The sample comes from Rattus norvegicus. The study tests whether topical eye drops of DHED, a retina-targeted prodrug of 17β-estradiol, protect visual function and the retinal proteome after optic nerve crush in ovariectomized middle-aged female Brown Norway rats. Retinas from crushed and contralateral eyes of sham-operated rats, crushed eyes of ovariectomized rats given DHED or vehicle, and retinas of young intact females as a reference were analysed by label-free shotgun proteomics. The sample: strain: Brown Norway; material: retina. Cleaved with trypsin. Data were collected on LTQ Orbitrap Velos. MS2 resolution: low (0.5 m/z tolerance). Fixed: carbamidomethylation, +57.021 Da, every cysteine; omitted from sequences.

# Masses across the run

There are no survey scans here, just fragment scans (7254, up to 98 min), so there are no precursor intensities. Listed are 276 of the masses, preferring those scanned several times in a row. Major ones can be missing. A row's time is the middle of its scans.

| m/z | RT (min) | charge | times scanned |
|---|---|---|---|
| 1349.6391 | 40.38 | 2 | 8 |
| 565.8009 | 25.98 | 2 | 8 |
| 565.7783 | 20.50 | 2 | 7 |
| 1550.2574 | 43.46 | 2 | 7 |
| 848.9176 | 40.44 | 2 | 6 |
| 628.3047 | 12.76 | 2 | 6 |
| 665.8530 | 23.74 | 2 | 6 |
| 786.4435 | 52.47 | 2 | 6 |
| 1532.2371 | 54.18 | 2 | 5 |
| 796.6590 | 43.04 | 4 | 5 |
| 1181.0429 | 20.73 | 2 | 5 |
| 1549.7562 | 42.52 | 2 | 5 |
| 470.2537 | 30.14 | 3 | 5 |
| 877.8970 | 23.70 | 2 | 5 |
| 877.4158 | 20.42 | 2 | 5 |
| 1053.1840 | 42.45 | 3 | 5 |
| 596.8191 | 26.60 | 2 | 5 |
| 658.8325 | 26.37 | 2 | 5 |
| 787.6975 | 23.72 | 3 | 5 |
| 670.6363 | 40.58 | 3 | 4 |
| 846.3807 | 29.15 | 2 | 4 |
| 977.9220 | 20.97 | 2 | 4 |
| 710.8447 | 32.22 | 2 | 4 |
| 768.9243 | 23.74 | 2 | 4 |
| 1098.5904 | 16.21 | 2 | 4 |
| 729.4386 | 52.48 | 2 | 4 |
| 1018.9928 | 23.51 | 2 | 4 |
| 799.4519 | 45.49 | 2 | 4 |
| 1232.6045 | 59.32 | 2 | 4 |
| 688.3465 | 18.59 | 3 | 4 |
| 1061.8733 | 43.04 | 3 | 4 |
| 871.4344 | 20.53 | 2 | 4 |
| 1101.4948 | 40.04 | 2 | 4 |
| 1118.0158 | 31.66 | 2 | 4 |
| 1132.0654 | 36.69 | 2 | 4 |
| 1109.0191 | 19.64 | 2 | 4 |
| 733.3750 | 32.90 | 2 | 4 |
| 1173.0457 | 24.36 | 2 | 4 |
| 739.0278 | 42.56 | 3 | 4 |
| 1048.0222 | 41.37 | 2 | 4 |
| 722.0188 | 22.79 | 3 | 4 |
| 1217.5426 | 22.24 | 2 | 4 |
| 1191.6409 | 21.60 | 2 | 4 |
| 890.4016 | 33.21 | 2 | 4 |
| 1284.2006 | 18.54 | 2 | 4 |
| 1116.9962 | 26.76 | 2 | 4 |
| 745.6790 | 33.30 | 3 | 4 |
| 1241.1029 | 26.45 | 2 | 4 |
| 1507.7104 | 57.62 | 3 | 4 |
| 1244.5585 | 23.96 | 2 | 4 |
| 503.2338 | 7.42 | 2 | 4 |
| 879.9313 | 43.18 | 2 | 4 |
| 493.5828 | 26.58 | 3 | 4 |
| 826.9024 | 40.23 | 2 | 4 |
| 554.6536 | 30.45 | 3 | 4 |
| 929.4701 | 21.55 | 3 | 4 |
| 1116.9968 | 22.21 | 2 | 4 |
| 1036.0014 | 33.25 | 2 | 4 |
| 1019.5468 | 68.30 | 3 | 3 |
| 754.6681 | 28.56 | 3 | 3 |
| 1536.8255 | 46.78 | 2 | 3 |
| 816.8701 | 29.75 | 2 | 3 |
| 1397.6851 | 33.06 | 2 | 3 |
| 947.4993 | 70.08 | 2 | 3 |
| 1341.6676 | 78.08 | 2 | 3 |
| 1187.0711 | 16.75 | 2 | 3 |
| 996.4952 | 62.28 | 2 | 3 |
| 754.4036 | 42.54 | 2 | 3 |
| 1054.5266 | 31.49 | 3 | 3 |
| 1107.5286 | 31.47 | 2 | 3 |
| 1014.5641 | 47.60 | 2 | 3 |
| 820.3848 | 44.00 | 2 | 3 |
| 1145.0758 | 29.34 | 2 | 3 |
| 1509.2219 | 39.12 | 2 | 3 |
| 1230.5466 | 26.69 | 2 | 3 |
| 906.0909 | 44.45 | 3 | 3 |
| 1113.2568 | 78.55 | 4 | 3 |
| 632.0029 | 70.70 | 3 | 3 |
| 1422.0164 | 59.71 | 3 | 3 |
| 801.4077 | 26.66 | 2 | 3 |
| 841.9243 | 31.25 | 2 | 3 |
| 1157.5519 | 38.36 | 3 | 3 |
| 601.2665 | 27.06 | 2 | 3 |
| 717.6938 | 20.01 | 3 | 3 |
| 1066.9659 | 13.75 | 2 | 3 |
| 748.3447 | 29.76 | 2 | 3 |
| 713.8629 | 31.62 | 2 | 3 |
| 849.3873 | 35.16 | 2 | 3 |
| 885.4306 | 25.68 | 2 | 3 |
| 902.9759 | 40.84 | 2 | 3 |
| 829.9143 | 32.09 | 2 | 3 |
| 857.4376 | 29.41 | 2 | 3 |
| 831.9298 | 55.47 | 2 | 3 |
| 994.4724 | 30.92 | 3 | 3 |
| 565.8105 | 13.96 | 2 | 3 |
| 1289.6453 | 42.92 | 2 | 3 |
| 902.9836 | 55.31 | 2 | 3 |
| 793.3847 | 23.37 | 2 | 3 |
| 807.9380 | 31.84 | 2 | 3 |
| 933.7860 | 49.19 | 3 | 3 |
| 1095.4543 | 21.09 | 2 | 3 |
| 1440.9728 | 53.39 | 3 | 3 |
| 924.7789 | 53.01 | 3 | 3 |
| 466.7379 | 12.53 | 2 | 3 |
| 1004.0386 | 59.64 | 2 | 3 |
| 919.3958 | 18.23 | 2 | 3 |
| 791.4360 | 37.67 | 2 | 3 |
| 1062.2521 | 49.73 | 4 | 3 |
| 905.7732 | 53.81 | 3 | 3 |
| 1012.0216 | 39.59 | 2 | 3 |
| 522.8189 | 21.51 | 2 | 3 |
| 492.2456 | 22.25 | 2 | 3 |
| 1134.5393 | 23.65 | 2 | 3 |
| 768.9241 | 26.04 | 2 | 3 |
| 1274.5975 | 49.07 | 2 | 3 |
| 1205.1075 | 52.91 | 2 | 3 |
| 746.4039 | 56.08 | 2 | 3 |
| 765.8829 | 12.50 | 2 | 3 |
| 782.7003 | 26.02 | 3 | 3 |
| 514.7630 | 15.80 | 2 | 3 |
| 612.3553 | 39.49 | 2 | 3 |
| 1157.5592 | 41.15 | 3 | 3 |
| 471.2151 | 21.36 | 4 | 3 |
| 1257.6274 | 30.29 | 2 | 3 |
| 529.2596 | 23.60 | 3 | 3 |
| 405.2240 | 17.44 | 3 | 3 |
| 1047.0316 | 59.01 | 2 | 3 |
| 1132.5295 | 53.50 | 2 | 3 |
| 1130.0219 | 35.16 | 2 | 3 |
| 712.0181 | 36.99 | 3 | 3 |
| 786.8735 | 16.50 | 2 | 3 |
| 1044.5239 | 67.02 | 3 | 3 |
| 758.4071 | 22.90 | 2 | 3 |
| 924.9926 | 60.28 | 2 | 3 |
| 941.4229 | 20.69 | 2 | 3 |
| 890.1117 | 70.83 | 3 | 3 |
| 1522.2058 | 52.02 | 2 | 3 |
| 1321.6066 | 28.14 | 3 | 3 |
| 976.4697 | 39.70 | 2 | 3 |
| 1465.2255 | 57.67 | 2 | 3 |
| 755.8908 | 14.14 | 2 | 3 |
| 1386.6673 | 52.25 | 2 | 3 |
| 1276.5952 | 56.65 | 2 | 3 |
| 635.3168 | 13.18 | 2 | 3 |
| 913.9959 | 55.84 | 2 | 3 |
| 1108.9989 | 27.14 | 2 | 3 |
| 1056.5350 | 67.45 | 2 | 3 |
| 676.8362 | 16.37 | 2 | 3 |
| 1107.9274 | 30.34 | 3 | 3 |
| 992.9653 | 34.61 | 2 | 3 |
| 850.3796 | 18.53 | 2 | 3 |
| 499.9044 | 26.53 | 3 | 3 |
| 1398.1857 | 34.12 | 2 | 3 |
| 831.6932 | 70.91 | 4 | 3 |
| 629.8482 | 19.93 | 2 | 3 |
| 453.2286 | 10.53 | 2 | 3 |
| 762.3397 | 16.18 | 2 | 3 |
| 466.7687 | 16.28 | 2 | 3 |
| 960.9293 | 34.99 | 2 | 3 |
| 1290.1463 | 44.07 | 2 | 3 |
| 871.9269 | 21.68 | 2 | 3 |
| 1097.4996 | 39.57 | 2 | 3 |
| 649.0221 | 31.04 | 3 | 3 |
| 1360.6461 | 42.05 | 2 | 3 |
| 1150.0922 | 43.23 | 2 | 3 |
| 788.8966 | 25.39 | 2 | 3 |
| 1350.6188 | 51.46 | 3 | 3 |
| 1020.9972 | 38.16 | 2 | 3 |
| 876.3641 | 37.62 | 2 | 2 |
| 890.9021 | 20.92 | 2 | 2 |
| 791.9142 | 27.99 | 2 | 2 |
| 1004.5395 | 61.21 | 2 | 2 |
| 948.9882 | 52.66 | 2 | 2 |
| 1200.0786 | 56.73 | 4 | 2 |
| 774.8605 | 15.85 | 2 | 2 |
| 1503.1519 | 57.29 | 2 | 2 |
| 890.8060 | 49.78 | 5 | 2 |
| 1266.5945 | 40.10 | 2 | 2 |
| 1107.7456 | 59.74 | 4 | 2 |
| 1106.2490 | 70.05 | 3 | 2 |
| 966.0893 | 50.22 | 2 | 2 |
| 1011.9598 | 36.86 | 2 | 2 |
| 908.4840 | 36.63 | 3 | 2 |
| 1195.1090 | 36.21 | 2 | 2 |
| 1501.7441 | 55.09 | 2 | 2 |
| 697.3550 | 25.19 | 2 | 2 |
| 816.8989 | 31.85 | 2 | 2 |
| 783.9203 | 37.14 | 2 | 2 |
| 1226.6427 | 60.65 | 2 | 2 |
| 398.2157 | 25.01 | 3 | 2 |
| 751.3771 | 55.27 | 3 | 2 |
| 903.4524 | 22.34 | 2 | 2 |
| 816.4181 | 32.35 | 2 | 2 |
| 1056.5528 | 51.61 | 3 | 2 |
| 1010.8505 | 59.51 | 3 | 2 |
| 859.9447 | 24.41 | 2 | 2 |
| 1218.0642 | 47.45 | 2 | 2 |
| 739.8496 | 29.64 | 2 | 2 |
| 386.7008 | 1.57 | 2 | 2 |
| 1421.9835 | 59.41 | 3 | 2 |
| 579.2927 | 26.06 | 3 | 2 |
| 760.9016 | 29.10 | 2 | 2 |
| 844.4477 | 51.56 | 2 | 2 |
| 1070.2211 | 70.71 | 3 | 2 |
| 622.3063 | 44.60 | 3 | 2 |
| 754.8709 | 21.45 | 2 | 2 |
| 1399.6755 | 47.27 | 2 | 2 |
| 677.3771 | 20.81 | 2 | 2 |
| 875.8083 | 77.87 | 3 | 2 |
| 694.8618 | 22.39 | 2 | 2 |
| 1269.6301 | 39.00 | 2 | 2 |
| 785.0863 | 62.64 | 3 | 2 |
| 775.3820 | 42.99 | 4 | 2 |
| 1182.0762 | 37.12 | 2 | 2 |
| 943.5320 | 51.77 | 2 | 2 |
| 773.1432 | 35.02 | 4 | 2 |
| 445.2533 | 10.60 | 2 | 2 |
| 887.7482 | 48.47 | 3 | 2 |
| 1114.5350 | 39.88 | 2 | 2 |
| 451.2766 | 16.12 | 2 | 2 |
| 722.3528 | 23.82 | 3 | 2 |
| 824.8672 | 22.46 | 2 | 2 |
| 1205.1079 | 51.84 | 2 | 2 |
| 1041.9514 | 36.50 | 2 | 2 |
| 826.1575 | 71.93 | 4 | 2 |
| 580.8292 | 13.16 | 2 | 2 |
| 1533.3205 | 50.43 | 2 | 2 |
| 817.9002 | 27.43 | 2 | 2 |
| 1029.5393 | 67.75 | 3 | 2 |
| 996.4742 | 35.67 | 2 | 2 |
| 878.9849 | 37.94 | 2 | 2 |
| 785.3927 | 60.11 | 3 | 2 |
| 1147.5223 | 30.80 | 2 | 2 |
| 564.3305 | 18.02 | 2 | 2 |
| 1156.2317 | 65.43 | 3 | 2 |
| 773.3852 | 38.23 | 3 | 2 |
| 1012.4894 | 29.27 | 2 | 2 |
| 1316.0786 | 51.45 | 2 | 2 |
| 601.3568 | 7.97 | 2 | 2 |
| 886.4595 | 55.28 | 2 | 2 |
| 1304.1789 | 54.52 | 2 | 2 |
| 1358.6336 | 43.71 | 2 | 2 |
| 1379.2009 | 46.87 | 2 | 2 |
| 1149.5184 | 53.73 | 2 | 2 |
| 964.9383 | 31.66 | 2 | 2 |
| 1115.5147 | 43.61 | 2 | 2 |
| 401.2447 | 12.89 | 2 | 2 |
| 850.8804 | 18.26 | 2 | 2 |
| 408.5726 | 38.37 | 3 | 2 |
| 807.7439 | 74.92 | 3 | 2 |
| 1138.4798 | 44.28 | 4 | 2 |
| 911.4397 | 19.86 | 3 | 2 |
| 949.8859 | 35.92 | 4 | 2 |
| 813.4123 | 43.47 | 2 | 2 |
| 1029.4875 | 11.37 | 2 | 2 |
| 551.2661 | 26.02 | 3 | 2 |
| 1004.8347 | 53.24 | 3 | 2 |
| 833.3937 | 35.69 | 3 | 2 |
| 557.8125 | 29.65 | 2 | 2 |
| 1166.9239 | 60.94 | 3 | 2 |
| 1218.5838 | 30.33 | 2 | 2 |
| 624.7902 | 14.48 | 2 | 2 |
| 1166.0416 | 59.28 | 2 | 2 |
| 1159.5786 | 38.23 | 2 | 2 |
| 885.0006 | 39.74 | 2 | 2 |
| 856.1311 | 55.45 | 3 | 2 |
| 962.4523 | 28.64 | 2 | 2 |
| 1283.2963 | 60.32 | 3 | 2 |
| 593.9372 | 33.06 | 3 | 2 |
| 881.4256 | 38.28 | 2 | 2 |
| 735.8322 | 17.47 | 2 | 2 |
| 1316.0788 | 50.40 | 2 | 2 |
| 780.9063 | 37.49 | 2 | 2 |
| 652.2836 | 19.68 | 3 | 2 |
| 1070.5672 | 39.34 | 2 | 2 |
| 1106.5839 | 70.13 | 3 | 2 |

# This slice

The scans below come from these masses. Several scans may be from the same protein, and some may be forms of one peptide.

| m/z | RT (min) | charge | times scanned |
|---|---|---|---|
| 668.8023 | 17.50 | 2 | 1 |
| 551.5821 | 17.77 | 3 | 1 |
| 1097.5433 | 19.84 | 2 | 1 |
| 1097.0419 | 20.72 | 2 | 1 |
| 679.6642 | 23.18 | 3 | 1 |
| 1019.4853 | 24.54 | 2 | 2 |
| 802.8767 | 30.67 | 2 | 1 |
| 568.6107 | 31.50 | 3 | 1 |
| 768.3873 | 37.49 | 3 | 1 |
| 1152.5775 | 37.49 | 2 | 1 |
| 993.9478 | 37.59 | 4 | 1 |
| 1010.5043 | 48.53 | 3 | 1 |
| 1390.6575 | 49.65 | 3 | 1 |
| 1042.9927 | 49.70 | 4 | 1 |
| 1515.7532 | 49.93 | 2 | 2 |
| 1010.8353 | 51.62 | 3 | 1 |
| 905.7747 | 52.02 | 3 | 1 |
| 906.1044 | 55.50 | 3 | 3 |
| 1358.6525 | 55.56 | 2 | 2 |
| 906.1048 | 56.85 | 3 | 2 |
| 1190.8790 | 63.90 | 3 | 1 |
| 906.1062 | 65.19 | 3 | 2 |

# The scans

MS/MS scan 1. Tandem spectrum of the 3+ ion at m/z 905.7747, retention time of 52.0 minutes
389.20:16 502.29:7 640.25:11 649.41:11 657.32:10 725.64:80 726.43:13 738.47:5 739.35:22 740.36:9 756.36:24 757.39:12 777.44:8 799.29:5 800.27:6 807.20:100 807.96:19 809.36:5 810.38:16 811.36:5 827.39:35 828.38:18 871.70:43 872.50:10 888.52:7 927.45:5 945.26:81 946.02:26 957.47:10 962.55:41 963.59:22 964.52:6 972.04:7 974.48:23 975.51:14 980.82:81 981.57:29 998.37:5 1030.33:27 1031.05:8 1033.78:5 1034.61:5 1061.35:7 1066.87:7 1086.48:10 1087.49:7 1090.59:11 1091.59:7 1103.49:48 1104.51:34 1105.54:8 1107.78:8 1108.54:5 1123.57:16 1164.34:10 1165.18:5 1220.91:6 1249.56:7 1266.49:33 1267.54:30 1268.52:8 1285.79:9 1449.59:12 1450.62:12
Assignments: 389.20 [y3]; 502.29 [y4]; 649.41 [y5]; 777.44 [y6]; 962.55 [y8]; 1090.59 [y9]; 1449.59 [y12]; 725.64 [y12++]; 807.20 [y13++]; 871.70 [y14++]; 945.26 [y15++]; 980.82 [y16++]; 1030.33 [y17++]; 657.32 [b6]; 756.36 [b7]; 827.39 [b8]; 974.48 [b9]; 1103.49 [b10]; 1266.49 [b11]; 1107.78 [b19++]; 1164.34 [b20++]; 888.52 [y7-NH3]; 640.25 [b6-NH3]; 738.47 [b7-H2O]; 739.35 [b7-NH3]; 809.36 [b8-H2O]; 810.38 [b8-NH3]; 957.47 [b9-NH3]; 1086.48 [b10-NH3]; 1249.56 [b11-NH3]; 740.36 [b7-NH3 isotope]; 757.39 [b7 isotope]; 811.36 [b8-NH3 isotope]; 828.38 [b8 isotope]; 963.59 [y8 isotope]; 975.51 [b9 isotope]; 1087.49 [b10-NH3 isotope]; 1091.59 [y9 isotope]; 1104.51 [b10 isotope]; 1267.54 [b11 isotope]; 1450.62 [y12 isotope]
Proposed peptide: VENGAWVAFEYPDFQGQQFILEK
Certainty: almost certain, 99%

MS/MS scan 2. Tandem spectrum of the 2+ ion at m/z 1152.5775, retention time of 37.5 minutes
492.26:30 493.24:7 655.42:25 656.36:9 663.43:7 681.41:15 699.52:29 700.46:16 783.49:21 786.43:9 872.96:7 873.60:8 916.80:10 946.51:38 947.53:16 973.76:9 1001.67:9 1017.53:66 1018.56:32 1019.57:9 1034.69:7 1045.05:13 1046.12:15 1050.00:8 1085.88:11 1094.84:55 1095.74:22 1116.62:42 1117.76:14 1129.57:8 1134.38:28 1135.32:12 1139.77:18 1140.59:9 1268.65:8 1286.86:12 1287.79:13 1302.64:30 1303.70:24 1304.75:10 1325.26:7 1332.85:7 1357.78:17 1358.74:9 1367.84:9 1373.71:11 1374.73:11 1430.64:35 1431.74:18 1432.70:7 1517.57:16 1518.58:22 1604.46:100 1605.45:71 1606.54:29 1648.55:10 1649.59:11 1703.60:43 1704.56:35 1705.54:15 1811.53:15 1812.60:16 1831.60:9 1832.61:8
Assignments: 492.26 [y4]; 655.42 [y5]; 783.49 [y6]; 946.51 [y7]; 1017.53 [y8]; 1116.62 [y9]; 1302.64 [y10]; 1373.71 [y11]; 1430.64 [y12]; 1517.57 [y13]; 1604.46 [y14]; 1703.60 [y15]; 916.80 [y16++]; 1045.05 [y19++]; 1094.84 [y20++]; 699.52 [b7]; 786.43 [b8]; 873.60 [b9]; 1001.67 [b11]; 1286.86 [b13]; 1357.78 [b14]; 681.41 [b7-H2O]; 1268.65 [b13-H2O]; 493.24 [y4 isotope]; 656.36 [y5 isotope]; 700.46 [b7 isotope]; 947.53 [y7 isotope]; 1018.56 [y8 isotope]; 1117.76 [y9 isotope]; 1303.70 [y10 isotope]; 1358.74 [b14 isotope]; 1374.73 [y11 isotope]; 1431.74 [y12 isotope]; 1605.45 [y14 isotope]; 1704.56 [y15 isotope]
Proposed peptide: DVGSLKVSSGAWVAYQYPGYR selected as M+1
Certainty: almost certain, 99%

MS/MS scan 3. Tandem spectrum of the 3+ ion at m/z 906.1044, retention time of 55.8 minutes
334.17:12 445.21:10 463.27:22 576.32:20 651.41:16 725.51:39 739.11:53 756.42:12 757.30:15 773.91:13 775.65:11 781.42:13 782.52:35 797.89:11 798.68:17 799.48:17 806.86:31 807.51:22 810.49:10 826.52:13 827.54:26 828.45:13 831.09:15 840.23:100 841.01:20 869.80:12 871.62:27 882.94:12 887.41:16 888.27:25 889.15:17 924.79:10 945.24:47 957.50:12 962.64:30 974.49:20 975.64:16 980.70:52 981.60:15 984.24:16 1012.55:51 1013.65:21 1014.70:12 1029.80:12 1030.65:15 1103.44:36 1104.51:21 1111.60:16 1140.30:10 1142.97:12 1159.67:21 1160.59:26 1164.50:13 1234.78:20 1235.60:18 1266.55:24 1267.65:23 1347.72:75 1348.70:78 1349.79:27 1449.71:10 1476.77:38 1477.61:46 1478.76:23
Against scan 1, this peptide measures about 0.99 Da heavier. Recurring here: scan 1's b20++, y8, y12, y12++, y13++, y14++, y15++ and y16++.
Assignments: 962.64 [y8]; 1449.71 [y12]; 725.51 [y12++]; 806.86 [y13++]; 871.62 [y14++]; 945.24 [y15++]; 980.70 [y16++]; 757.30 [b7]; 1164.50 [b20++]; 887.41 [y7-H2O]; 957.50 [b9-H2O]
Proposed peptide: VEN[Deamidated]GAWVAFEYPDFQGQQFILEK
Certainty: more likely than not, 75%
Could also be: VENGAWVAFEYPDFQGQQFILEK selected as M+1 (less likely, 10%)

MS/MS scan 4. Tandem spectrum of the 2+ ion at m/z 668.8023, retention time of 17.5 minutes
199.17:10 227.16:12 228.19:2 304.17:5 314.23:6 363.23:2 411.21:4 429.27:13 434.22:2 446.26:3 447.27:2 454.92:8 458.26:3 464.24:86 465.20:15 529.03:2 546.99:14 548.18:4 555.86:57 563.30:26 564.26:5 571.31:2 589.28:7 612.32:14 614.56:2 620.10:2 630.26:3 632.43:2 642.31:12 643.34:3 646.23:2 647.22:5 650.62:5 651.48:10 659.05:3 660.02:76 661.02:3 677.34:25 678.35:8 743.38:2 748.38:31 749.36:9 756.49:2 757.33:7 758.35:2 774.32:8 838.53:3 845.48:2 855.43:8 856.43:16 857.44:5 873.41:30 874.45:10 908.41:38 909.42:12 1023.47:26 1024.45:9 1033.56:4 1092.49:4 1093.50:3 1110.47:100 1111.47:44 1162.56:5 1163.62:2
Assignments: 304.17 [y2]; 464.24 [y3]; 563.30 [y4]; 677.34 [y5]; 748.38 [y6]; 908.41 [y7]; 454.92 [y7++]; 1023.47 [y8]; 1110.47 [y9]; 555.86 [y9++]; 612.32 [y10++]; 227.16 [b2]; 314.23 [b3]; 429.27 [b4]; 589.28 [b5]; 774.32 [b7]; 873.41 [b8]; 1033.56 [b9]; 1162.56 [b10]; 446.26 [y3-H2O]; 1092.49 [y9-H2O]; 546.99 [y9-H2O++]; 411.21 [b4-H2O]; 571.31 [b5-H2O]; 642.31 [b6-H2O]; 756.49 [b7-H2O]; 757.33 [b7-NH3]; 855.43 [b8-H2O]; 856.43 [b8-NH3]; 199.17 [a2]; 845.48 [a8]; 660.02 [precursor-H2O++]; 465.20 [y3 isotope]; 564.26 [y4 isotope]; 678.35 [y5 isotope]; 749.36 [y6 isotope]; 758.35 [b7-NH3 isotope]; 857.44 [b8-NH3 isotope]; 874.45 [b8 isotope]; 909.42 [y7 isotope]; 1024.45 [y8 isotope]; 1111.47 [y9 isotope]; 1163.62 [b10 isotope]
Proposed peptide: LLSDCANVCER
Certainty: almost certain, 99%

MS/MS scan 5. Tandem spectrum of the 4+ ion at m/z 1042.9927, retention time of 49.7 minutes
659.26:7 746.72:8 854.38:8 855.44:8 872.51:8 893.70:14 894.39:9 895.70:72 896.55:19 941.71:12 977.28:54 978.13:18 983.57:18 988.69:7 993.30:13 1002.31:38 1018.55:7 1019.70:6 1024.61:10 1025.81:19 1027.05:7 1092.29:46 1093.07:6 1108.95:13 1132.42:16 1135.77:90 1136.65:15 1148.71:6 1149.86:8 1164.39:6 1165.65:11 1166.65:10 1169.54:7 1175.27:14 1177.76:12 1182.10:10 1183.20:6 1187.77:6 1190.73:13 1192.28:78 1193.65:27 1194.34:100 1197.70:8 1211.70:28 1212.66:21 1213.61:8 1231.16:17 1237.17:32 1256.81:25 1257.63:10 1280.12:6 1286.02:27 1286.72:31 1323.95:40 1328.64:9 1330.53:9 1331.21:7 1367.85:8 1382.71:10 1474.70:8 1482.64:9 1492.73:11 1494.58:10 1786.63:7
Assignments: 1177.76 [y11]; 1492.73 [y14]; 895.70 [y17++]; 977.28 [y18++]; 1092.29 [y20++]; 1135.77 [y21++]; 1192.28 [y22++]; 1256.81 [y23++]; 1002.31 [y27+++]; 1175.27 [y31+++]; 1194.34 [y32+++]; 1237.17 [y33+++]; 1286.02 [y34+++]; 1323.95 [y35+++]; 1165.65 [b10]; 1382.71 [b12]; 1786.63 [b15]; 894.39 [b15++]; 1108.95 [b19++]; 1190.73 [b20++]; 872.51 [b8-H2O]; 1148.71 [b10-NH3]; 1482.64 [a13]; 1166.65 [b10 isotope]
Proposed peptide: VTLFEGENFQGCKFELSDDYPSLPSMGWTSKDVGSLK
Certainty: almost certain, 99%

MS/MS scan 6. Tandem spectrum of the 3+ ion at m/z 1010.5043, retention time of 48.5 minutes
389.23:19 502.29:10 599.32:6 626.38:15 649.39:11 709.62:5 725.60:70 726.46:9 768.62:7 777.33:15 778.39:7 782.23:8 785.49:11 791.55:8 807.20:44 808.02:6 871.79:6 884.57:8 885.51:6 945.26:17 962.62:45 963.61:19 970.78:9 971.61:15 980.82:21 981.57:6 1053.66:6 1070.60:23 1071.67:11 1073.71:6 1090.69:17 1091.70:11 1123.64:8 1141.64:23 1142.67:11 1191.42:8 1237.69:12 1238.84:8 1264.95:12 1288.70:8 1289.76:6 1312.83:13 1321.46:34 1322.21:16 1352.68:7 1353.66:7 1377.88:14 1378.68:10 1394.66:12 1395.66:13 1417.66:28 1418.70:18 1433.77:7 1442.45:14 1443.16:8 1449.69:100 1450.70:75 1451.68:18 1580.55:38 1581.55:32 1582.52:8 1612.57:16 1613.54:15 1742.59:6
Compared with scan 1, the neutral mass is about 314.19 Da heavier. The peaks in common include that scan's y8, y9, y12, y12++, y13++, y14++, y15++ and y16++. Shifted by that mass: that scan's b7 to 1070.60 (b10 here), b8 to 1141.64 (b11 here), b9 to 1288.70 (b12 here), b10 to 1417.66 (b13 here), b11 to 1580.55 (b14 here).
Assignments: 389.23 [y3]; 502.29 [y4]; 649.39 [y5]; 777.33 [y6]; 962.62 [y8]; 1090.69 [y9]; 1237.69 [y10]; 1352.68 [y11]; 1449.69 [y12]; 725.60 [y12++]; 1612.57 [y13]; 807.20 [y13++]; 871.79 [y14++]; 945.26 [y15++]; 980.82 [y16++]; 981.57 [y25+++]; 785.49 [b8]; 1070.60 [b10]; 1141.64 [b11]; 1288.70 [b12]; 1417.66 [b13]; 709.62 [b13++]; 1580.55 [b14]; 970.78 [b17++]; 1191.42 [b21++]; 1264.95 [b22++]; 1321.46 [b23++]; 1377.88 [b24++]; 1442.45 [b25++]; 1073.71 [y9-NH3]; 1053.66 [b10-NH3]; 971.61 [b9 or y16-H2O++]; 778.39 [y6 isotope]; 963.61 [y8 isotope]; 1071.67 [b10 isotope]; 1091.70 [y9 isotope]; 1142.67 [b11 isotope]; 1238.84 [y10 isotope]; 1289.76 [b12 isotope]; 1353.66 [y11 isotope]; 1418.70 [b13 isotope]; 1450.70 [y12 isotope]; 1581.55 [b14 isotope]; 1613.54 [y13 isotope]
Proposed peptide: SVKVENGAWVAFEYPDFQGQQFILEK
Certainty: almost certain, 99%

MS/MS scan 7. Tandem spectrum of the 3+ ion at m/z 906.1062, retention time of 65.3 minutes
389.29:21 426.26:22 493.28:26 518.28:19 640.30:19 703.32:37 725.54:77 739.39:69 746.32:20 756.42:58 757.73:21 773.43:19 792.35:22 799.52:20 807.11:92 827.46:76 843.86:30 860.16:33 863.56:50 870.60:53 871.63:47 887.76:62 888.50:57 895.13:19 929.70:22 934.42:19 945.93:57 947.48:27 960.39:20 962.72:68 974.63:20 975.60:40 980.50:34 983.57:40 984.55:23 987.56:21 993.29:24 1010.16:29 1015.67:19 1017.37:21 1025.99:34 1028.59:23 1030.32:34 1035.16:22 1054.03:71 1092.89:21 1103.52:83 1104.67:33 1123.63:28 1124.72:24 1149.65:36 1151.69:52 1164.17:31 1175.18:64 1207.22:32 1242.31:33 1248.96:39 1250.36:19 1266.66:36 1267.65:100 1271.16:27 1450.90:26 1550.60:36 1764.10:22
Assignments: 389.29 [y3]; 962.72 [y8]; 725.54 [y12++]; 807.11 [y13++]; 980.50 [y16++]; 1030.32 [y17++]; 756.42 [b7]; 827.46 [b8]; 974.63 [b9]; 1103.52 [b10]; 1266.66 [b11]; 1164.17 [b20++]; 640.30 [b6-NH3]; 799.52 [a8]; 1104.67 [b10 isotope]
Proposed peptide: VENGAWVAFEYPDFQGQQFILEK selected as M+1
Certainty: more likely than not, 80%
Could also be: VENGAWVAFEYPDFQ[Deamidated]GQQFILEK (less likely, 5%)

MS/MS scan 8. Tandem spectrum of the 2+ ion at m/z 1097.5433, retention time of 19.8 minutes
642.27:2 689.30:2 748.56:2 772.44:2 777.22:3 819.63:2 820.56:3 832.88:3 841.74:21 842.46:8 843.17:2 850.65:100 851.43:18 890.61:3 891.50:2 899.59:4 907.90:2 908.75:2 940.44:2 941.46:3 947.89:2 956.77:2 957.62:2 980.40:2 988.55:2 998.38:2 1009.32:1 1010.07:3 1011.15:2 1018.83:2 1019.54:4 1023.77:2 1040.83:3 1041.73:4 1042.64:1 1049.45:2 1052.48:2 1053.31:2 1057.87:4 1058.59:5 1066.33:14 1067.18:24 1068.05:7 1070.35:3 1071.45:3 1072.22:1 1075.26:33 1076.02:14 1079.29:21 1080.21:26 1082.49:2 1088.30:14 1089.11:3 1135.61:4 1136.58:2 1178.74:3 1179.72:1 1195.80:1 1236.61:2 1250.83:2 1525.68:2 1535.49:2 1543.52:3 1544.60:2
Assignments: 772.44 [y6]; 1058.59 [y9]; 748.56 [y13++]; 850.65 [y15++]; 998.38 [b9]; 1135.61 [b10]; 1236.61 [b11]; 940.44 [y8-NH3]; 1178.74 [y10-NH3]; 841.74 [y15-H2O++]; 980.40 [b9-H2O]; 1088.30 [precursor-H2O++]; 1136.58 [b10 isotope]; 1179.72 [y10-NH3 isotope]
Proposed peptide: TYNDFGTQAHTGQLQSIRR selected as M+1
Certainty: almost certain, 99%

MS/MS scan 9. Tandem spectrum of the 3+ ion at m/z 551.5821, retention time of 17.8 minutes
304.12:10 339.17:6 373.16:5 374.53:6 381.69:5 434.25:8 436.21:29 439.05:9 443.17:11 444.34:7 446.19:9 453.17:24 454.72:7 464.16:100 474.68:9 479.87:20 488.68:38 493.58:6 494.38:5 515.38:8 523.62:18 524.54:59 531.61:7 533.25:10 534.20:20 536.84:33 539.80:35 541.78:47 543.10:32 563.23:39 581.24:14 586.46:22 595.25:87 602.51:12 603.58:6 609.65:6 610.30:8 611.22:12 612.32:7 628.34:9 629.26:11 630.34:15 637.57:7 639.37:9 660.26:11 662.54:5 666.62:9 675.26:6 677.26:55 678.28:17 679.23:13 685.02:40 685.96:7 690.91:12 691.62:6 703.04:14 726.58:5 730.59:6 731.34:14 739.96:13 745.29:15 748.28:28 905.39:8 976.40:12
Compared with scan 4, this peptide measures about 316.13 Da heavier. Shared peaks include that scan's y2, y3, y4, y5, y6 and y7++. Shifted by that mass: that scan's b3 to 630.34 (b5 here), b4 to 745.29 (b6 here), b5 to 905.39 (b7 here).
Assignments: 304.12 [y2]; 464.16 [y3]; 563.23 [y4]; 677.26 [y5]; 339.17 [y5++]; 748.28 [y6]; 454.72 [y7++]; 630.34 [b5]; 745.29 [b6]; 373.16 [b6++]; 905.39 [b7]; 453.17 [b7++]; 976.40 [b8]; 488.68 [b8++]; 595.25 [b10++]; 675.26 [b11++]; 739.96 [b12++]; 479.87 [b8-H2O++]; 536.84 [b9-H2O++]; 586.46 [b10-H2O++]; 678.28 [y5 isotope]
Proposed peptide: CRLLSDCANVCER
Certainty: almost certain, 99%

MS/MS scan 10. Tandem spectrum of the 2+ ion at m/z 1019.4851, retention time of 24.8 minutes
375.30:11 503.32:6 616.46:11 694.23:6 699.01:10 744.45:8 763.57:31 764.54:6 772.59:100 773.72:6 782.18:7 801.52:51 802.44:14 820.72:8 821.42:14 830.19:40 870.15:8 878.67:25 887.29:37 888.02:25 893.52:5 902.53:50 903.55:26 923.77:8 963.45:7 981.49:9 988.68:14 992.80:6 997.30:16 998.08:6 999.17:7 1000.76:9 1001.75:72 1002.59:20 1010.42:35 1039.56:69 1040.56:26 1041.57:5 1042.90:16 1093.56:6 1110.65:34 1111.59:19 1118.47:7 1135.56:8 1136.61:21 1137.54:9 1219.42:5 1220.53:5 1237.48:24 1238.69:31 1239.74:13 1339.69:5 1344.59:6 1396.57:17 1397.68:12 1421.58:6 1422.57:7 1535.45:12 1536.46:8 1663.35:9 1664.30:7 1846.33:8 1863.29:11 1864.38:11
Assignments: 375.30 [y3]; 503.32 [y4]; 616.46 [y5]; 744.45 [y6]; 801.52 [y7]; 902.53 [y8]; 1039.56 [y9]; 1110.65 [y10]; 1238.69 [y11]; 1339.69 [y12]; 1396.57 [y13]; 699.01 [y13++]; 772.59 [y14++]; 830.19 [y15++]; 887.29 [y16++]; 1136.61 [b10]; 1237.48 [b11]; 1422.57 [b13]; 1093.56 [y10-NH3]; 763.57 [y14-H2O++]; 878.67 [y16-H2O++]; 782.18 [b7-H2O]; 981.49 [b9-H2O]; 1118.47 [b10-H2O]; 1219.42 [b11-H2O]; 1220.53 [b11-NH3]; 1010.42 [precursor-H2O++]; 802.44 [y7 isotope]; 903.55 [y8 isotope]; 1040.56 [y9 isotope]; 1111.59 [y10 isotope]; 1137.54 [b10 isotope]; 1239.74 [y11 isotope]; 1397.68 [y13 isotope]
Proposed peptide: TYN[Deamidated]DFGTQAHTGQLQSIR
Certainty: highly likely, 95%

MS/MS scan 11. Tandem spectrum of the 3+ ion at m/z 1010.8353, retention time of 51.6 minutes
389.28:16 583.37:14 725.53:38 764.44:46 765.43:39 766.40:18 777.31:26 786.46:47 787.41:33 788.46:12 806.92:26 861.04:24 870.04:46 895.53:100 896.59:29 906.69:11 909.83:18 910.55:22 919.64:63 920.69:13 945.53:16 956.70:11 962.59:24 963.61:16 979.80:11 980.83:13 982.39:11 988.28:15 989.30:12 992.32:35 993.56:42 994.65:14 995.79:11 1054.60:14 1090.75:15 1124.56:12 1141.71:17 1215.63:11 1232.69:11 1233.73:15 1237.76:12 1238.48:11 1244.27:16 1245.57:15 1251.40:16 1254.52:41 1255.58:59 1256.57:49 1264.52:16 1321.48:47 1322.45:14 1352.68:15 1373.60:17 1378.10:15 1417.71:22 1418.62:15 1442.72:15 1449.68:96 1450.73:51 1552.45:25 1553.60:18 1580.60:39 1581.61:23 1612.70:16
Compared with scan 6, the neutral mass is about 0.99 Da heavier. Recurring here: scan 6's y9, y10, y11, y12, y12++, y13, y13++ and y16++.
Assignments: 389.28 [y3]; 777.31 [y6]; 962.59 [y8]; 1090.75 [y9]; 1237.76 [y10]; 1352.68 [y11]; 1449.68 [y12]; 725.53 [y12++]; 1612.70 [y13]; 806.92 [y13++]; 980.83 [y16++]; 786.46 [b8]; 1321.48 [b23++]; 1378.10 [b24++]; 1442.72 [b25++]; 1124.56 [b11-H2O]; 1054.60 [b19-H2O++ or b10-NH3]; 963.61 [y8 isotope]; 1450.73 [y12 isotope]
Proposed peptide: SVKVEN[Deamidated]GAWVAFEYPDFQGQQFILEK
Certainty: highly likely, 90%

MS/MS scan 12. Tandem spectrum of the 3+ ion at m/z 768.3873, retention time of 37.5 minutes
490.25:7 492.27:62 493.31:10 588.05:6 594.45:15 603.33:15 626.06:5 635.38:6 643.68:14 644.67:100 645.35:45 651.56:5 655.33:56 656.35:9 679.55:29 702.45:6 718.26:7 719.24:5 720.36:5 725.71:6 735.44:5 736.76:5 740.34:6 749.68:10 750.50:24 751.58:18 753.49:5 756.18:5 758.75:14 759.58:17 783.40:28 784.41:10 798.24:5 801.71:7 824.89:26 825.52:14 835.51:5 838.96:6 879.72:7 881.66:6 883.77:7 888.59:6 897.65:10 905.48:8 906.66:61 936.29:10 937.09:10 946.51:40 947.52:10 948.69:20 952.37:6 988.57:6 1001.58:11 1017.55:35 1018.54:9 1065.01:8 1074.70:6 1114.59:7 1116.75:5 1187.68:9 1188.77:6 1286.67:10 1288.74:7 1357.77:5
Assignments: 492.27 [y4]; 655.33 [y5]; 783.40 [y6]; 946.51 [y7]; 1017.55 [y8]; 759.58 [y13++]; 1001.58 [b11]; 1187.68 [b12]; 594.45 [b12++]; 1286.67 [b13]; 1357.77 [b14]; 679.55 [b14++]; 824.89 [b16++]; 906.66 [b17++]; 1065.01 [b20++]; 750.50 [y13-H2O++]; 897.65 [b17-H2O++]; 493.31 [y4 isotope]; 656.35 [y5 isotope]; 784.41 [y6 isotope]; 947.52 [y7 isotope]; 1018.54 [y8 isotope]; 1188.77 [b12 isotope]
Proposed peptide: DVGSLKVSSGAWVAYQYPGYR
Certainty: highly likely, 90%

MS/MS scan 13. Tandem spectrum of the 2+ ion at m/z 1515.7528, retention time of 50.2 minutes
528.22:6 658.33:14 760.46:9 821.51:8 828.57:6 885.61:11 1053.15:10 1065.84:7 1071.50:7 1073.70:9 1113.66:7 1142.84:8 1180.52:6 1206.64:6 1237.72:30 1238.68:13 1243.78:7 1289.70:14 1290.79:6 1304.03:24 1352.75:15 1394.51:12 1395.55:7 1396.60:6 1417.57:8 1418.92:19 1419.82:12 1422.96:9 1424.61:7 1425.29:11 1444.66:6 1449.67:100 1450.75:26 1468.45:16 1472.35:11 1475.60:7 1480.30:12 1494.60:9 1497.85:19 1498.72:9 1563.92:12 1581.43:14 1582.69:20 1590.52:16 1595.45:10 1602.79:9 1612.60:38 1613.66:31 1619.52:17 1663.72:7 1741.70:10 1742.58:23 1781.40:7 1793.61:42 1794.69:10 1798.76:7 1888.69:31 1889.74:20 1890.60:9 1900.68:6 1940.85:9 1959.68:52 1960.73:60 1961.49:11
Same neutral mass as scan 11, at another charge. Recurring here: scan 11's y10, y11, y12 and y13.
Assignments: 1237.72 [y10]; 1352.75 [y11]; 1449.67 [y12]; 1612.60 [y13]; 1741.70 [y14]; 1888.69 [y15]; 1959.68 [y16]; 1422.96 [y24++]; 1472.35 [y25++]; 658.33 [b6]; 1071.50 [b10]; 1289.70 [b12]; 1793.61 [b16]; 1940.85 [b17]; 760.46 [y6-NH3]; 1238.68 [y10 isotope]; 1290.79 [b12 isotope]; 1450.75 [y12 isotope]; 1613.66 [y13 isotope]; 1794.69 [b16 isotope]; 1889.74 [y15 isotope]; 1960.73 [y16 isotope]
Proposed peptide: SVKVEN[Deamidated]GAWVAFEYPDFQGQQFILEK
Certainty: highly likely, 85%

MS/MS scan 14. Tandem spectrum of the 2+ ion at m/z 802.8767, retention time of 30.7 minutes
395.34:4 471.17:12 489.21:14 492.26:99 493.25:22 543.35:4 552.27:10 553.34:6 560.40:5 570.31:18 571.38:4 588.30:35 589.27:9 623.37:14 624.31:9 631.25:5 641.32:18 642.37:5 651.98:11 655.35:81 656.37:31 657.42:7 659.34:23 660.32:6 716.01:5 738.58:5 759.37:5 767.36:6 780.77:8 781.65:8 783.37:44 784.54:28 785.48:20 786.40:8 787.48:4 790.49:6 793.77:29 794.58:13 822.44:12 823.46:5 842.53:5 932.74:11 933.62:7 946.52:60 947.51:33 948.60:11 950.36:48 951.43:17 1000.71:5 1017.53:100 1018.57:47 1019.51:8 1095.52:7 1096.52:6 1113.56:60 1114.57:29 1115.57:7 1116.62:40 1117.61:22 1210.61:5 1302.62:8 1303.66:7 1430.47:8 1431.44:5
Against scan 12, this peptide measures about 698.40 Da lighter. The peaks in common include that scan's y4, y5, y6, y7, y8 and y13++. Moved by the same mass: that scan's b12 to 489.21 (b5 here), b13 to 588.30 (b6 here), b14 to 659.34 (b7 here).
Assignments: 395.34 [y3]; 492.26 [y4]; 655.35 [y5]; 783.37 [y6]; 946.52 [y7]; 1017.53 [y8]; 1116.62 [y9]; 1302.62 [y10]; 651.98 [y10++]; 716.01 [y12++]; 759.37 [y13++]; 489.21 [b5]; 588.30 [b6]; 659.34 [b7]; 822.44 [b8]; 950.36 [b9]; 1113.56 [b10]; 1210.61 [b11]; 471.17 [b5-H2O]; 570.31 [b6-H2O]; 641.32 [b7-H2O]; 1095.52 [b10-H2O]; 560.40 [a6]; 631.25 [a7]; 793.77 [precursor-H2O++]; 493.25 [y4 isotope]; 571.38 [b6-H2O isotope]; 589.27 [b6 isotope]; 642.37 [b7-H2O isotope]; 656.37 [y5 isotope]; 660.32 [b7 isotope]; 784.54 [y6 isotope]; 823.46 [b8 isotope]; 947.51 [y7 isotope]; 951.43 [b9 isotope]; 1018.57 [y8 isotope]; 1114.57 [b10 isotope]; 1117.61 [y9 isotope]; 1303.66 [y10 isotope]
Proposed peptide: SSGAWVAYQYPGYR
Certainty: almost certain, 99%

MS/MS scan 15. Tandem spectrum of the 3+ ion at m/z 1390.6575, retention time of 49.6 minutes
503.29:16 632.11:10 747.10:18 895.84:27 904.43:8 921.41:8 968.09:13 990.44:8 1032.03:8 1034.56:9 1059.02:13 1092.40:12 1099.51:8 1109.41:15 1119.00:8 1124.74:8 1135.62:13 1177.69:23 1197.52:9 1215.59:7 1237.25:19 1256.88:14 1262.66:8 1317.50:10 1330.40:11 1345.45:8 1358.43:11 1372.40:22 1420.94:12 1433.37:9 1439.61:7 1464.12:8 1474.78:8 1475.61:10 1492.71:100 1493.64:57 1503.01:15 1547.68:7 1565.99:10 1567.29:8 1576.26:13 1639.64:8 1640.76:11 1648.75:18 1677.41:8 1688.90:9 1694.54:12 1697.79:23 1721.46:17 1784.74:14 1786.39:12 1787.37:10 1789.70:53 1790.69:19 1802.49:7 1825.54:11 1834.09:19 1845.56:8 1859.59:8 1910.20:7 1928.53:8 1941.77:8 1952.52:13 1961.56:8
Assignments: 503.29 [y5]; 1177.69 [y11]; 1492.71 [y14]; 1789.70 [y17]; 1034.56 [y19++]; 1092.40 [y20++]; 1135.62 [y21++]; 1256.88 [y23++]; 1503.01 [y27++]; 1697.79 [y30++]; 1928.53 [y34++]; 1109.41 [b19++]; 1834.09 [b32++]; 1475.61 [y14-NH3]; 968.09 [y18-H2O++]; 1639.64 [b14-H2O]; 1640.76 [y29++ or b14-NH3]; 1493.64 [y14 isotope]; 1790.69 [y17 isotope]
Proposed peptide: VTLFEGENFQGCKFELSDDYPSLPSMGWTSKDVGSLK selected as M+1
Certainty: about even, 45%
Could also be: VTLFEGENFQ[Deamidated]GCKFELSDDYPSLPSMGWTSKDVGSLK (less likely, 35%); VTLFEGEN[Deamidated]FQGCKFELSDDYPSLPSMGWTSKDVGSLK (less likely, 5%)

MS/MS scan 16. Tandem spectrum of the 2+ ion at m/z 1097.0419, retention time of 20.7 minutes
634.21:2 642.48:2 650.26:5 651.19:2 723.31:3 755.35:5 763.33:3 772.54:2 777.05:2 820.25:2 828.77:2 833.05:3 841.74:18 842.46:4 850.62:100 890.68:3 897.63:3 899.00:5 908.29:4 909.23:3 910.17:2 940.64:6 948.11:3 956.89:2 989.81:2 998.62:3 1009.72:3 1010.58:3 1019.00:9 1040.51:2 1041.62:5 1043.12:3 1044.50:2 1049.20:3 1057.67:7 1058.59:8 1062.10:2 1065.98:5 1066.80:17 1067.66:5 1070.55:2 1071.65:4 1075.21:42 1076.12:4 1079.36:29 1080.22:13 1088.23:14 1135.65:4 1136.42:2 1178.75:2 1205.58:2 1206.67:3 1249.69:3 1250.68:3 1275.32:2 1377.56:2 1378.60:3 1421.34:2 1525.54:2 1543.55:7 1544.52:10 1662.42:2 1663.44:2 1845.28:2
Assignments: 772.54 [y6]; 1058.59 [y9]; 777.05 [y14++]; 850.62 [y15++]; 998.62 [b9]; 1135.65 [b10]; 642.48 [y5-NH3]; 940.64 [y8-NH3]; 1040.51 [y9-H2O]; 1041.62 [y9-NH3]; 1178.75 [y10-NH3]; 1249.69 [y11-NH3]; 841.74 [y15-H2O++]; 1088.23 [precursor-H2O++]
Proposed peptide: TYNDFGTQAHTGQLQSIRR
Certainty: almost certain, 99%

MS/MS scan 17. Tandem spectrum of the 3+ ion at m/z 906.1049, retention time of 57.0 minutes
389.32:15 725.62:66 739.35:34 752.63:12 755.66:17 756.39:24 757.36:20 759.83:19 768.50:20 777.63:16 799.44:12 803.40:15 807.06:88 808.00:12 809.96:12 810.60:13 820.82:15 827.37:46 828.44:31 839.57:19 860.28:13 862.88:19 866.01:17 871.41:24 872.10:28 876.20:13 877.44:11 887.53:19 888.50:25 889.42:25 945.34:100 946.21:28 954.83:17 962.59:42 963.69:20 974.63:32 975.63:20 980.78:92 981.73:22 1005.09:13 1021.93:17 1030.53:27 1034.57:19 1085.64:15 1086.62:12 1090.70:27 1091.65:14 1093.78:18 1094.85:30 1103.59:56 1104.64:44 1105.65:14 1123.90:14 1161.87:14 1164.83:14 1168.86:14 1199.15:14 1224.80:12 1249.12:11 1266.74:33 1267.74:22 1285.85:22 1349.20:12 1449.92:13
Assignments: 389.32 [y3]; 777.63 [y6]; 962.59 [y8]; 1090.70 [y9]; 1449.92 [y12]; 725.62 [y12++]; 807.06 [y13++]; 871.41 [y14++]; 945.34 [y15++]; 980.78 [y16++]; 1034.57 [b18++]; 1164.83 [b20++]; 1285.85 [b22++]; 963.69 [y8 isotope]; 1091.65 [y9 isotope]
Proposed peptide: VEN[Deamidated]GAWVAFEYPDFQGQQFILEK
Certainty: less likely, 35%
Could also be: VENGAWVAFEYPDFQ[Deamidated]GQQFILEK (less likely, 20%); VENGAWVAFEYPDFQGQ[Deamidated]QFILEK (less likely, 15%)

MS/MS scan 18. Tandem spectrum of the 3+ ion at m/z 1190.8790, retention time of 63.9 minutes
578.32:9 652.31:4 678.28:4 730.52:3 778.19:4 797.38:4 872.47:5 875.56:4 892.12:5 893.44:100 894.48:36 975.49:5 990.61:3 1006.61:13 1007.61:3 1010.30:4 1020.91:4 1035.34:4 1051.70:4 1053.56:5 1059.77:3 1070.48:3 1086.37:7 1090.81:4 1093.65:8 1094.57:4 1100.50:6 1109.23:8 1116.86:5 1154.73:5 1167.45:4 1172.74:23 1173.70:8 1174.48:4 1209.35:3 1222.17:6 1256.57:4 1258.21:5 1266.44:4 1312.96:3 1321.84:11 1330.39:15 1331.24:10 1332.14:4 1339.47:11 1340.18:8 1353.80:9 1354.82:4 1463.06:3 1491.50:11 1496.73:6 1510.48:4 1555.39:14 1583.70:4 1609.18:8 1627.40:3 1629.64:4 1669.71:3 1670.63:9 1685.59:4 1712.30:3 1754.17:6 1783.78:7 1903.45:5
Assignments: 578.32 [y5]; 893.44 [y8]; 1006.61 [y9]; 1093.65 [y10]; 1353.80 [y12]; 1583.70 [y14]; 1670.63 [y15]; 1783.78 [y16]; 1555.39 [y27++]; 1051.70 [b18++]; 1109.23 [b19++]; 1339.47 [b23++]; 1496.73 [b26++]; 1712.30 [b30++]; 1172.74 [y11-H2O]; 872.47 [b8-H2O]; 1330.39 [b23-H2O++]; 894.48 [y8 isotope]; 1007.61 [y9 isotope]; 1173.70 [y11-H2O isotope]; 1354.82 [y12 isotope]
Proposed peptide: VTLFEGENFQGCKFELSDDYPSLPSMGWTSK selected as M+1
Certainty: more likely than not, 70%
Could also be: VTLFEGEN[Deamidated]FQGCKFELSDDYPSLPSMGWTSK (less likely, 10%)

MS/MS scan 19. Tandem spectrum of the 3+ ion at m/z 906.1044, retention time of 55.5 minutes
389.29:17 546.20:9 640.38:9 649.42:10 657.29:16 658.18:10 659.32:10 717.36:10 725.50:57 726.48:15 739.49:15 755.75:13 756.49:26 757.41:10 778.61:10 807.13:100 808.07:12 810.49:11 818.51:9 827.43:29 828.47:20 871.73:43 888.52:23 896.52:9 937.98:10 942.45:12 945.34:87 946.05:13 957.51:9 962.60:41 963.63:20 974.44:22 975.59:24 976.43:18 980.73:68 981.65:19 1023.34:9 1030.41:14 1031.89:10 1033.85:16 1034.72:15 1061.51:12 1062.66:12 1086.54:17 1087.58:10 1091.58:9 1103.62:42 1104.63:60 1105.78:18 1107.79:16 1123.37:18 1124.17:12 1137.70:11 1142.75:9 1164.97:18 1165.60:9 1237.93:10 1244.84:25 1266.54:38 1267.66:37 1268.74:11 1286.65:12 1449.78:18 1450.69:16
Assignments: 389.29 [y3]; 649.42 [y5]; 962.60 [y8]; 1091.58 [y9]; 807.13 [y13++]; 871.73 [y14++]; 945.34 [y15++]; 980.73 [y16++]; 1030.41 [y17++]; 1244.84 [y21++]; 657.29 [b6]; 756.49 [b7]; 827.43 [b8]; 974.44 [b9]; 1103.62 [b10]; 1266.54 [b11]; 1164.97 [b20++]; 888.52 [y7-NH3]; 640.38 [b6-NH3]; 810.49 [b8-NH3]; 957.51 [b9-NH3]; 1086.54 [b10-NH3]; 757.41 [b7 isotope]; 828.47 [b8 isotope]; 963.63 [y8 isotope]; 1087.58 [b10-NH3 isotope]; 1267.66 [b11 isotope]
Proposed peptide: VENGAWVAFEYPDFQ[Deamidated]GQQFILEK
Certainty: about even, 40%
Could also be: VENGAWVAFEYPDFQGQQ[Deamidated]FILEK (less likely, 35%); VENGAWVAFEYPDFQGQ[Deamidated]QFILEK (less likely, 10%); VEN[Deamidated]GAWVAFEYPDFQGQQFILEK (less likely, 5%)

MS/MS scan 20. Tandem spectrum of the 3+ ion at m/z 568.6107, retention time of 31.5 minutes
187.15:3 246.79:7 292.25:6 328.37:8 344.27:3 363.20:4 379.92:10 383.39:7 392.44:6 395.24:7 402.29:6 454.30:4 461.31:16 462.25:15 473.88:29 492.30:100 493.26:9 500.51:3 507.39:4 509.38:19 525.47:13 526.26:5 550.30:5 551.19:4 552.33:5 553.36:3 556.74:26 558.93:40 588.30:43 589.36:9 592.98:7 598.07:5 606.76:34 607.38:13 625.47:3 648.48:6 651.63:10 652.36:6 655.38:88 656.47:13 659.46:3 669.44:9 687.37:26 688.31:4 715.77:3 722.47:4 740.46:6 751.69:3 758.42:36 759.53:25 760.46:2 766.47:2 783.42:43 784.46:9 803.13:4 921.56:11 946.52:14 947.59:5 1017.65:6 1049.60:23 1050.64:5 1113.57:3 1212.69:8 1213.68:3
Against scan 14, this peptide measures about 99.07 Da heavier. Recurring here: that scan's y3, y4, y5, y6, y7, y8 and y10++. Shifted by that mass: scan 14's b5 to 588.30 (b6 here), b7 to 758.42 (b8 here), b8 to 921.56 (b9 here), b9 to 1049.60 (b10 here), b10 to 1212.69 (b11 here).
Assignments: 395.24 [y3]; 492.30 [y4]; 246.79 [y4++]; 655.38 [y5]; 328.37 [y5++]; 783.42 [y6]; 946.52 [y7]; 473.88 [y7++]; 1017.65 [y8]; 509.38 [y8++]; 558.93 [y9++]; 651.63 [y10++]; 803.13 [y14++]; 187.15 [b2]; 402.29 [b5]; 588.30 [b6]; 344.27 [b7++]; 758.42 [b8]; 379.92 [b8++]; 921.56 [b9]; 461.31 [b9++]; 1049.60 [b10]; 525.47 [b10++]; 1212.69 [b11]; 606.76 [b11++]; 766.47 [y6-NH3]; 669.44 [b7-H2O]; 740.46 [b8-H2O]; 687.37 [b7 or y11++]; 493.26 [y4 isotope]; 589.36 [b6 isotope]; 656.47 [y5 isotope]; 784.46 [y6 isotope]; 947.59 [y7 isotope]; 1050.64 [b10 isotope]; 1213.68 [b11 isotope]
Proposed peptide: VSSGAWVAYQYPGYR
Certainty: almost certain, 99%

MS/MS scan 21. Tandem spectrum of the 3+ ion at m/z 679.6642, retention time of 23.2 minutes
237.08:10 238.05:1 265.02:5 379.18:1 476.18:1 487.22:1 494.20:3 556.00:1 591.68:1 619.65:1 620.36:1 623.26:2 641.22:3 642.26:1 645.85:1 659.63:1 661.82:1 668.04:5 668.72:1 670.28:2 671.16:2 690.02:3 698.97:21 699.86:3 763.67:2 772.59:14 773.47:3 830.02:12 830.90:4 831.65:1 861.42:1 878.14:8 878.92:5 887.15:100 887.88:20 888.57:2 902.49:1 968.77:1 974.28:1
Against scan 10, the neutral mass is about 0.98 Da lighter. Shared peaks include that scan's y13++, y14++, y15++ and y16++.
Assignments: 698.97 [y13++]; 772.59 [y14++]; 830.02 [y15++]; 887.15 [y16++]; 265.02 [b2]; 494.20 [b4]; 641.22 [b5]; 690.02 [y13-H2O++]; 878.14 [y16-H2O++]; 237.08 [a2]; 642.26 [b5 isotope]
Proposed peptide: TYNDFGTQAHTGQLQSIR
Certainty: almost certain, 99%

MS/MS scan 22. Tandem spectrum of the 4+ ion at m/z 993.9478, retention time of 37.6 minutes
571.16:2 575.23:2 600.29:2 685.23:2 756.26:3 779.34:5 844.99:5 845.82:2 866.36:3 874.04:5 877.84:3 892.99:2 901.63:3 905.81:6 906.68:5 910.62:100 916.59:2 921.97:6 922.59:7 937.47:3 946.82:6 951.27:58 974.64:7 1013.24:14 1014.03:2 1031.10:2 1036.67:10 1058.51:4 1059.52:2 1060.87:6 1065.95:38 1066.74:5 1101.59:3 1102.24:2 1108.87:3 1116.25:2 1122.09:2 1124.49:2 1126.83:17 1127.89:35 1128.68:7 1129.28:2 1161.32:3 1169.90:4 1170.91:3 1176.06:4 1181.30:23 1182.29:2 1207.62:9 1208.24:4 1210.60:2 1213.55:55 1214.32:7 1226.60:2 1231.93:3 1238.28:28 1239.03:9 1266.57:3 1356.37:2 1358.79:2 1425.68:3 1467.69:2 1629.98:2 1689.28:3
Assignments: 1238.28 [y21++]; 1266.57 [y22++]; 1425.68 [y26++]; 951.27 [y26+++]; 1013.24 [y27+++]; 1036.67 [y28+++]; 1065.95 [y29+++]; 1127.89 [y30+++]; 1181.30 [y31+++]; 1213.55 [y32+++]; 779.34 [b6]; 866.36 [b7]; 937.47 [b8]; 1210.60 [b10]; 1208.24 [b22++]; 1629.98 [b29++]; 575.23 [b5-H2O]
Proposed peptide: GDYPCWSAWSGSSGHHSNQLLSFRPVLCANHSDSR
Certainty: almost certain, 99%

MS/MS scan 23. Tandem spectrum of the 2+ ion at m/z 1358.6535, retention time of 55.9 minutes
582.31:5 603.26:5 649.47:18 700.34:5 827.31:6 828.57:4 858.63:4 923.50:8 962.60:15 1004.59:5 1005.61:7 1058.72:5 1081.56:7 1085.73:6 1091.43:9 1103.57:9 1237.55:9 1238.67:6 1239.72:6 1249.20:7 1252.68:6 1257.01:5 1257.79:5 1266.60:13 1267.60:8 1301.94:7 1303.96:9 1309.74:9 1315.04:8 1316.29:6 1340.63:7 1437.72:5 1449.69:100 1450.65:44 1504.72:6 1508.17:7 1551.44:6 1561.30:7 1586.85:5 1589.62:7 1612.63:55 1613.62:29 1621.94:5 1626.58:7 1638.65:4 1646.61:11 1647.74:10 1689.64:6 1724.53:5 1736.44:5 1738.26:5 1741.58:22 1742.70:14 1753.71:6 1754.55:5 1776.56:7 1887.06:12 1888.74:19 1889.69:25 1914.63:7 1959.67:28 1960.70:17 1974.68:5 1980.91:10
Compared with scan 1, the neutral mass is about 0.99 Da heavier. The peaks in common include scan 1's b8, b10, b11, y5 and y8.
Assignments: 649.47 [y5]; 962.60 [y8]; 1091.43 [y9]; 1450.65 [y12]; 1889.69 [y15]; 827.31 [b8]; 1103.57 [b10]; 1266.60 [b11]; 1267.60 [b11 isotope]
Proposed peptide: VENGAWVAFEYPDFQ[Deamidated]GQQFILEK
Certainty: more likely than not, 70%
Could also be: VENGAWVAFEYPDFQGQQFILEK selected as M+1 (less likely, 10%)

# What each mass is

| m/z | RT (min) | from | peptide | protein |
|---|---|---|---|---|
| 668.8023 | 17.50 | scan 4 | LLSDCANVCER | Cryba2 |
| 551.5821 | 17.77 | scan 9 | CRLLSDCANVCER | Cryba2 |
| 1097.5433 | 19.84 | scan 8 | TYNDFGTQAHTGQLQSIRR selected as M+1 | Cryba2 |
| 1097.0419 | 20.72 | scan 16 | TYNDFGTQAHTGQLQSIRR | Cryba2 |
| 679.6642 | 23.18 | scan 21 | TYNDFGTQAHTGQLQSIR | Cryba2 |
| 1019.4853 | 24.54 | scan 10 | TYN[Deamidated]DFGTQAHTGQLQSIR | Cryba2 |
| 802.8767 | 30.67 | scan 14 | SSGAWVAYQYPGYR | Cryba2 |
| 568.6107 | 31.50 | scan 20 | VSSGAWVAYQYPGYR | Cryba2 |
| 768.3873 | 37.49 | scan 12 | DVGSLKVSSGAWVAYQYPGYR | Cryba2 |
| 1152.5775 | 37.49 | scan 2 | DVGSLKVSSGAWVAYQYPGYR selected as M+1 | Cryba2 |
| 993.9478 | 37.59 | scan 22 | GDYPCWSAWSGSSGHHSNQLLSFRPVLCANHSDSR | Cryba2 |
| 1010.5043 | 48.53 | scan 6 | SVKVENGAWVAFEYPDFQGQQFILEK | Cryba2 |
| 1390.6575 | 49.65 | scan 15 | VTLFEGENFQGCKFELSDDYPSLPSMGWTSKDVGSLK selected as M+1 (uncertain) | Cryba2 |
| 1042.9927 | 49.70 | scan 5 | VTLFEGENFQGCKFELSDDYPSLPSMGWTSKDVGSLK | Cryba2 |
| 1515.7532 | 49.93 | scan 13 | SVKVEN[Deamidated]GAWVAFEYPDFQGQQFILEK | Cryba2 |
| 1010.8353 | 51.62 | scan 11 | SVKVEN[Deamidated]GAWVAFEYPDFQGQQFILEK | Cryba2 |
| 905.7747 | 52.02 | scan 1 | VENGAWVAFEYPDFQGQQFILEK | Cryba2 |
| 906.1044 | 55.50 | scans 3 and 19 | VEN[Deamidated]GAWVAFEYPDFQGQQFILEK (modification uncertain) | Cryba2 |
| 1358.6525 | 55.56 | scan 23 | VENGAWVAFEYPDFQ[Deamidated]GQQFILEK (uncertain) | Cryba2, if the peptide is right |
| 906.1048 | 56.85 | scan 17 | VEN[Deamidated]GAWVAFEYPDFQGQQFILEK (only a guess) | Cryba2, if the peptide is right |
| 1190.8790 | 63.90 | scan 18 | VTLFEGENFQGCKFELSDDYPSLPSMGWTSK selected as M+1 (uncertain) | Cryba2 |
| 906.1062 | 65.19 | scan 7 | VENGAWVAFEYPDFQGQQFILEK selected as M+1 (uncertain) | Cryba2 |

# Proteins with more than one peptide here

- Scans 1, 2, 3, 4, 5, 6, 7, 8, 9, 10, 11, 12, 13, 14, 15, 16, 18, 19, 20, 21 and 22: 12 peptides of Beta-crystallin A2 (Cryba2, F7ET28). These scans cover residues 27-39, 47-159 and 176-194 of its 197 residues. Scans 17 and 23 may belong here too.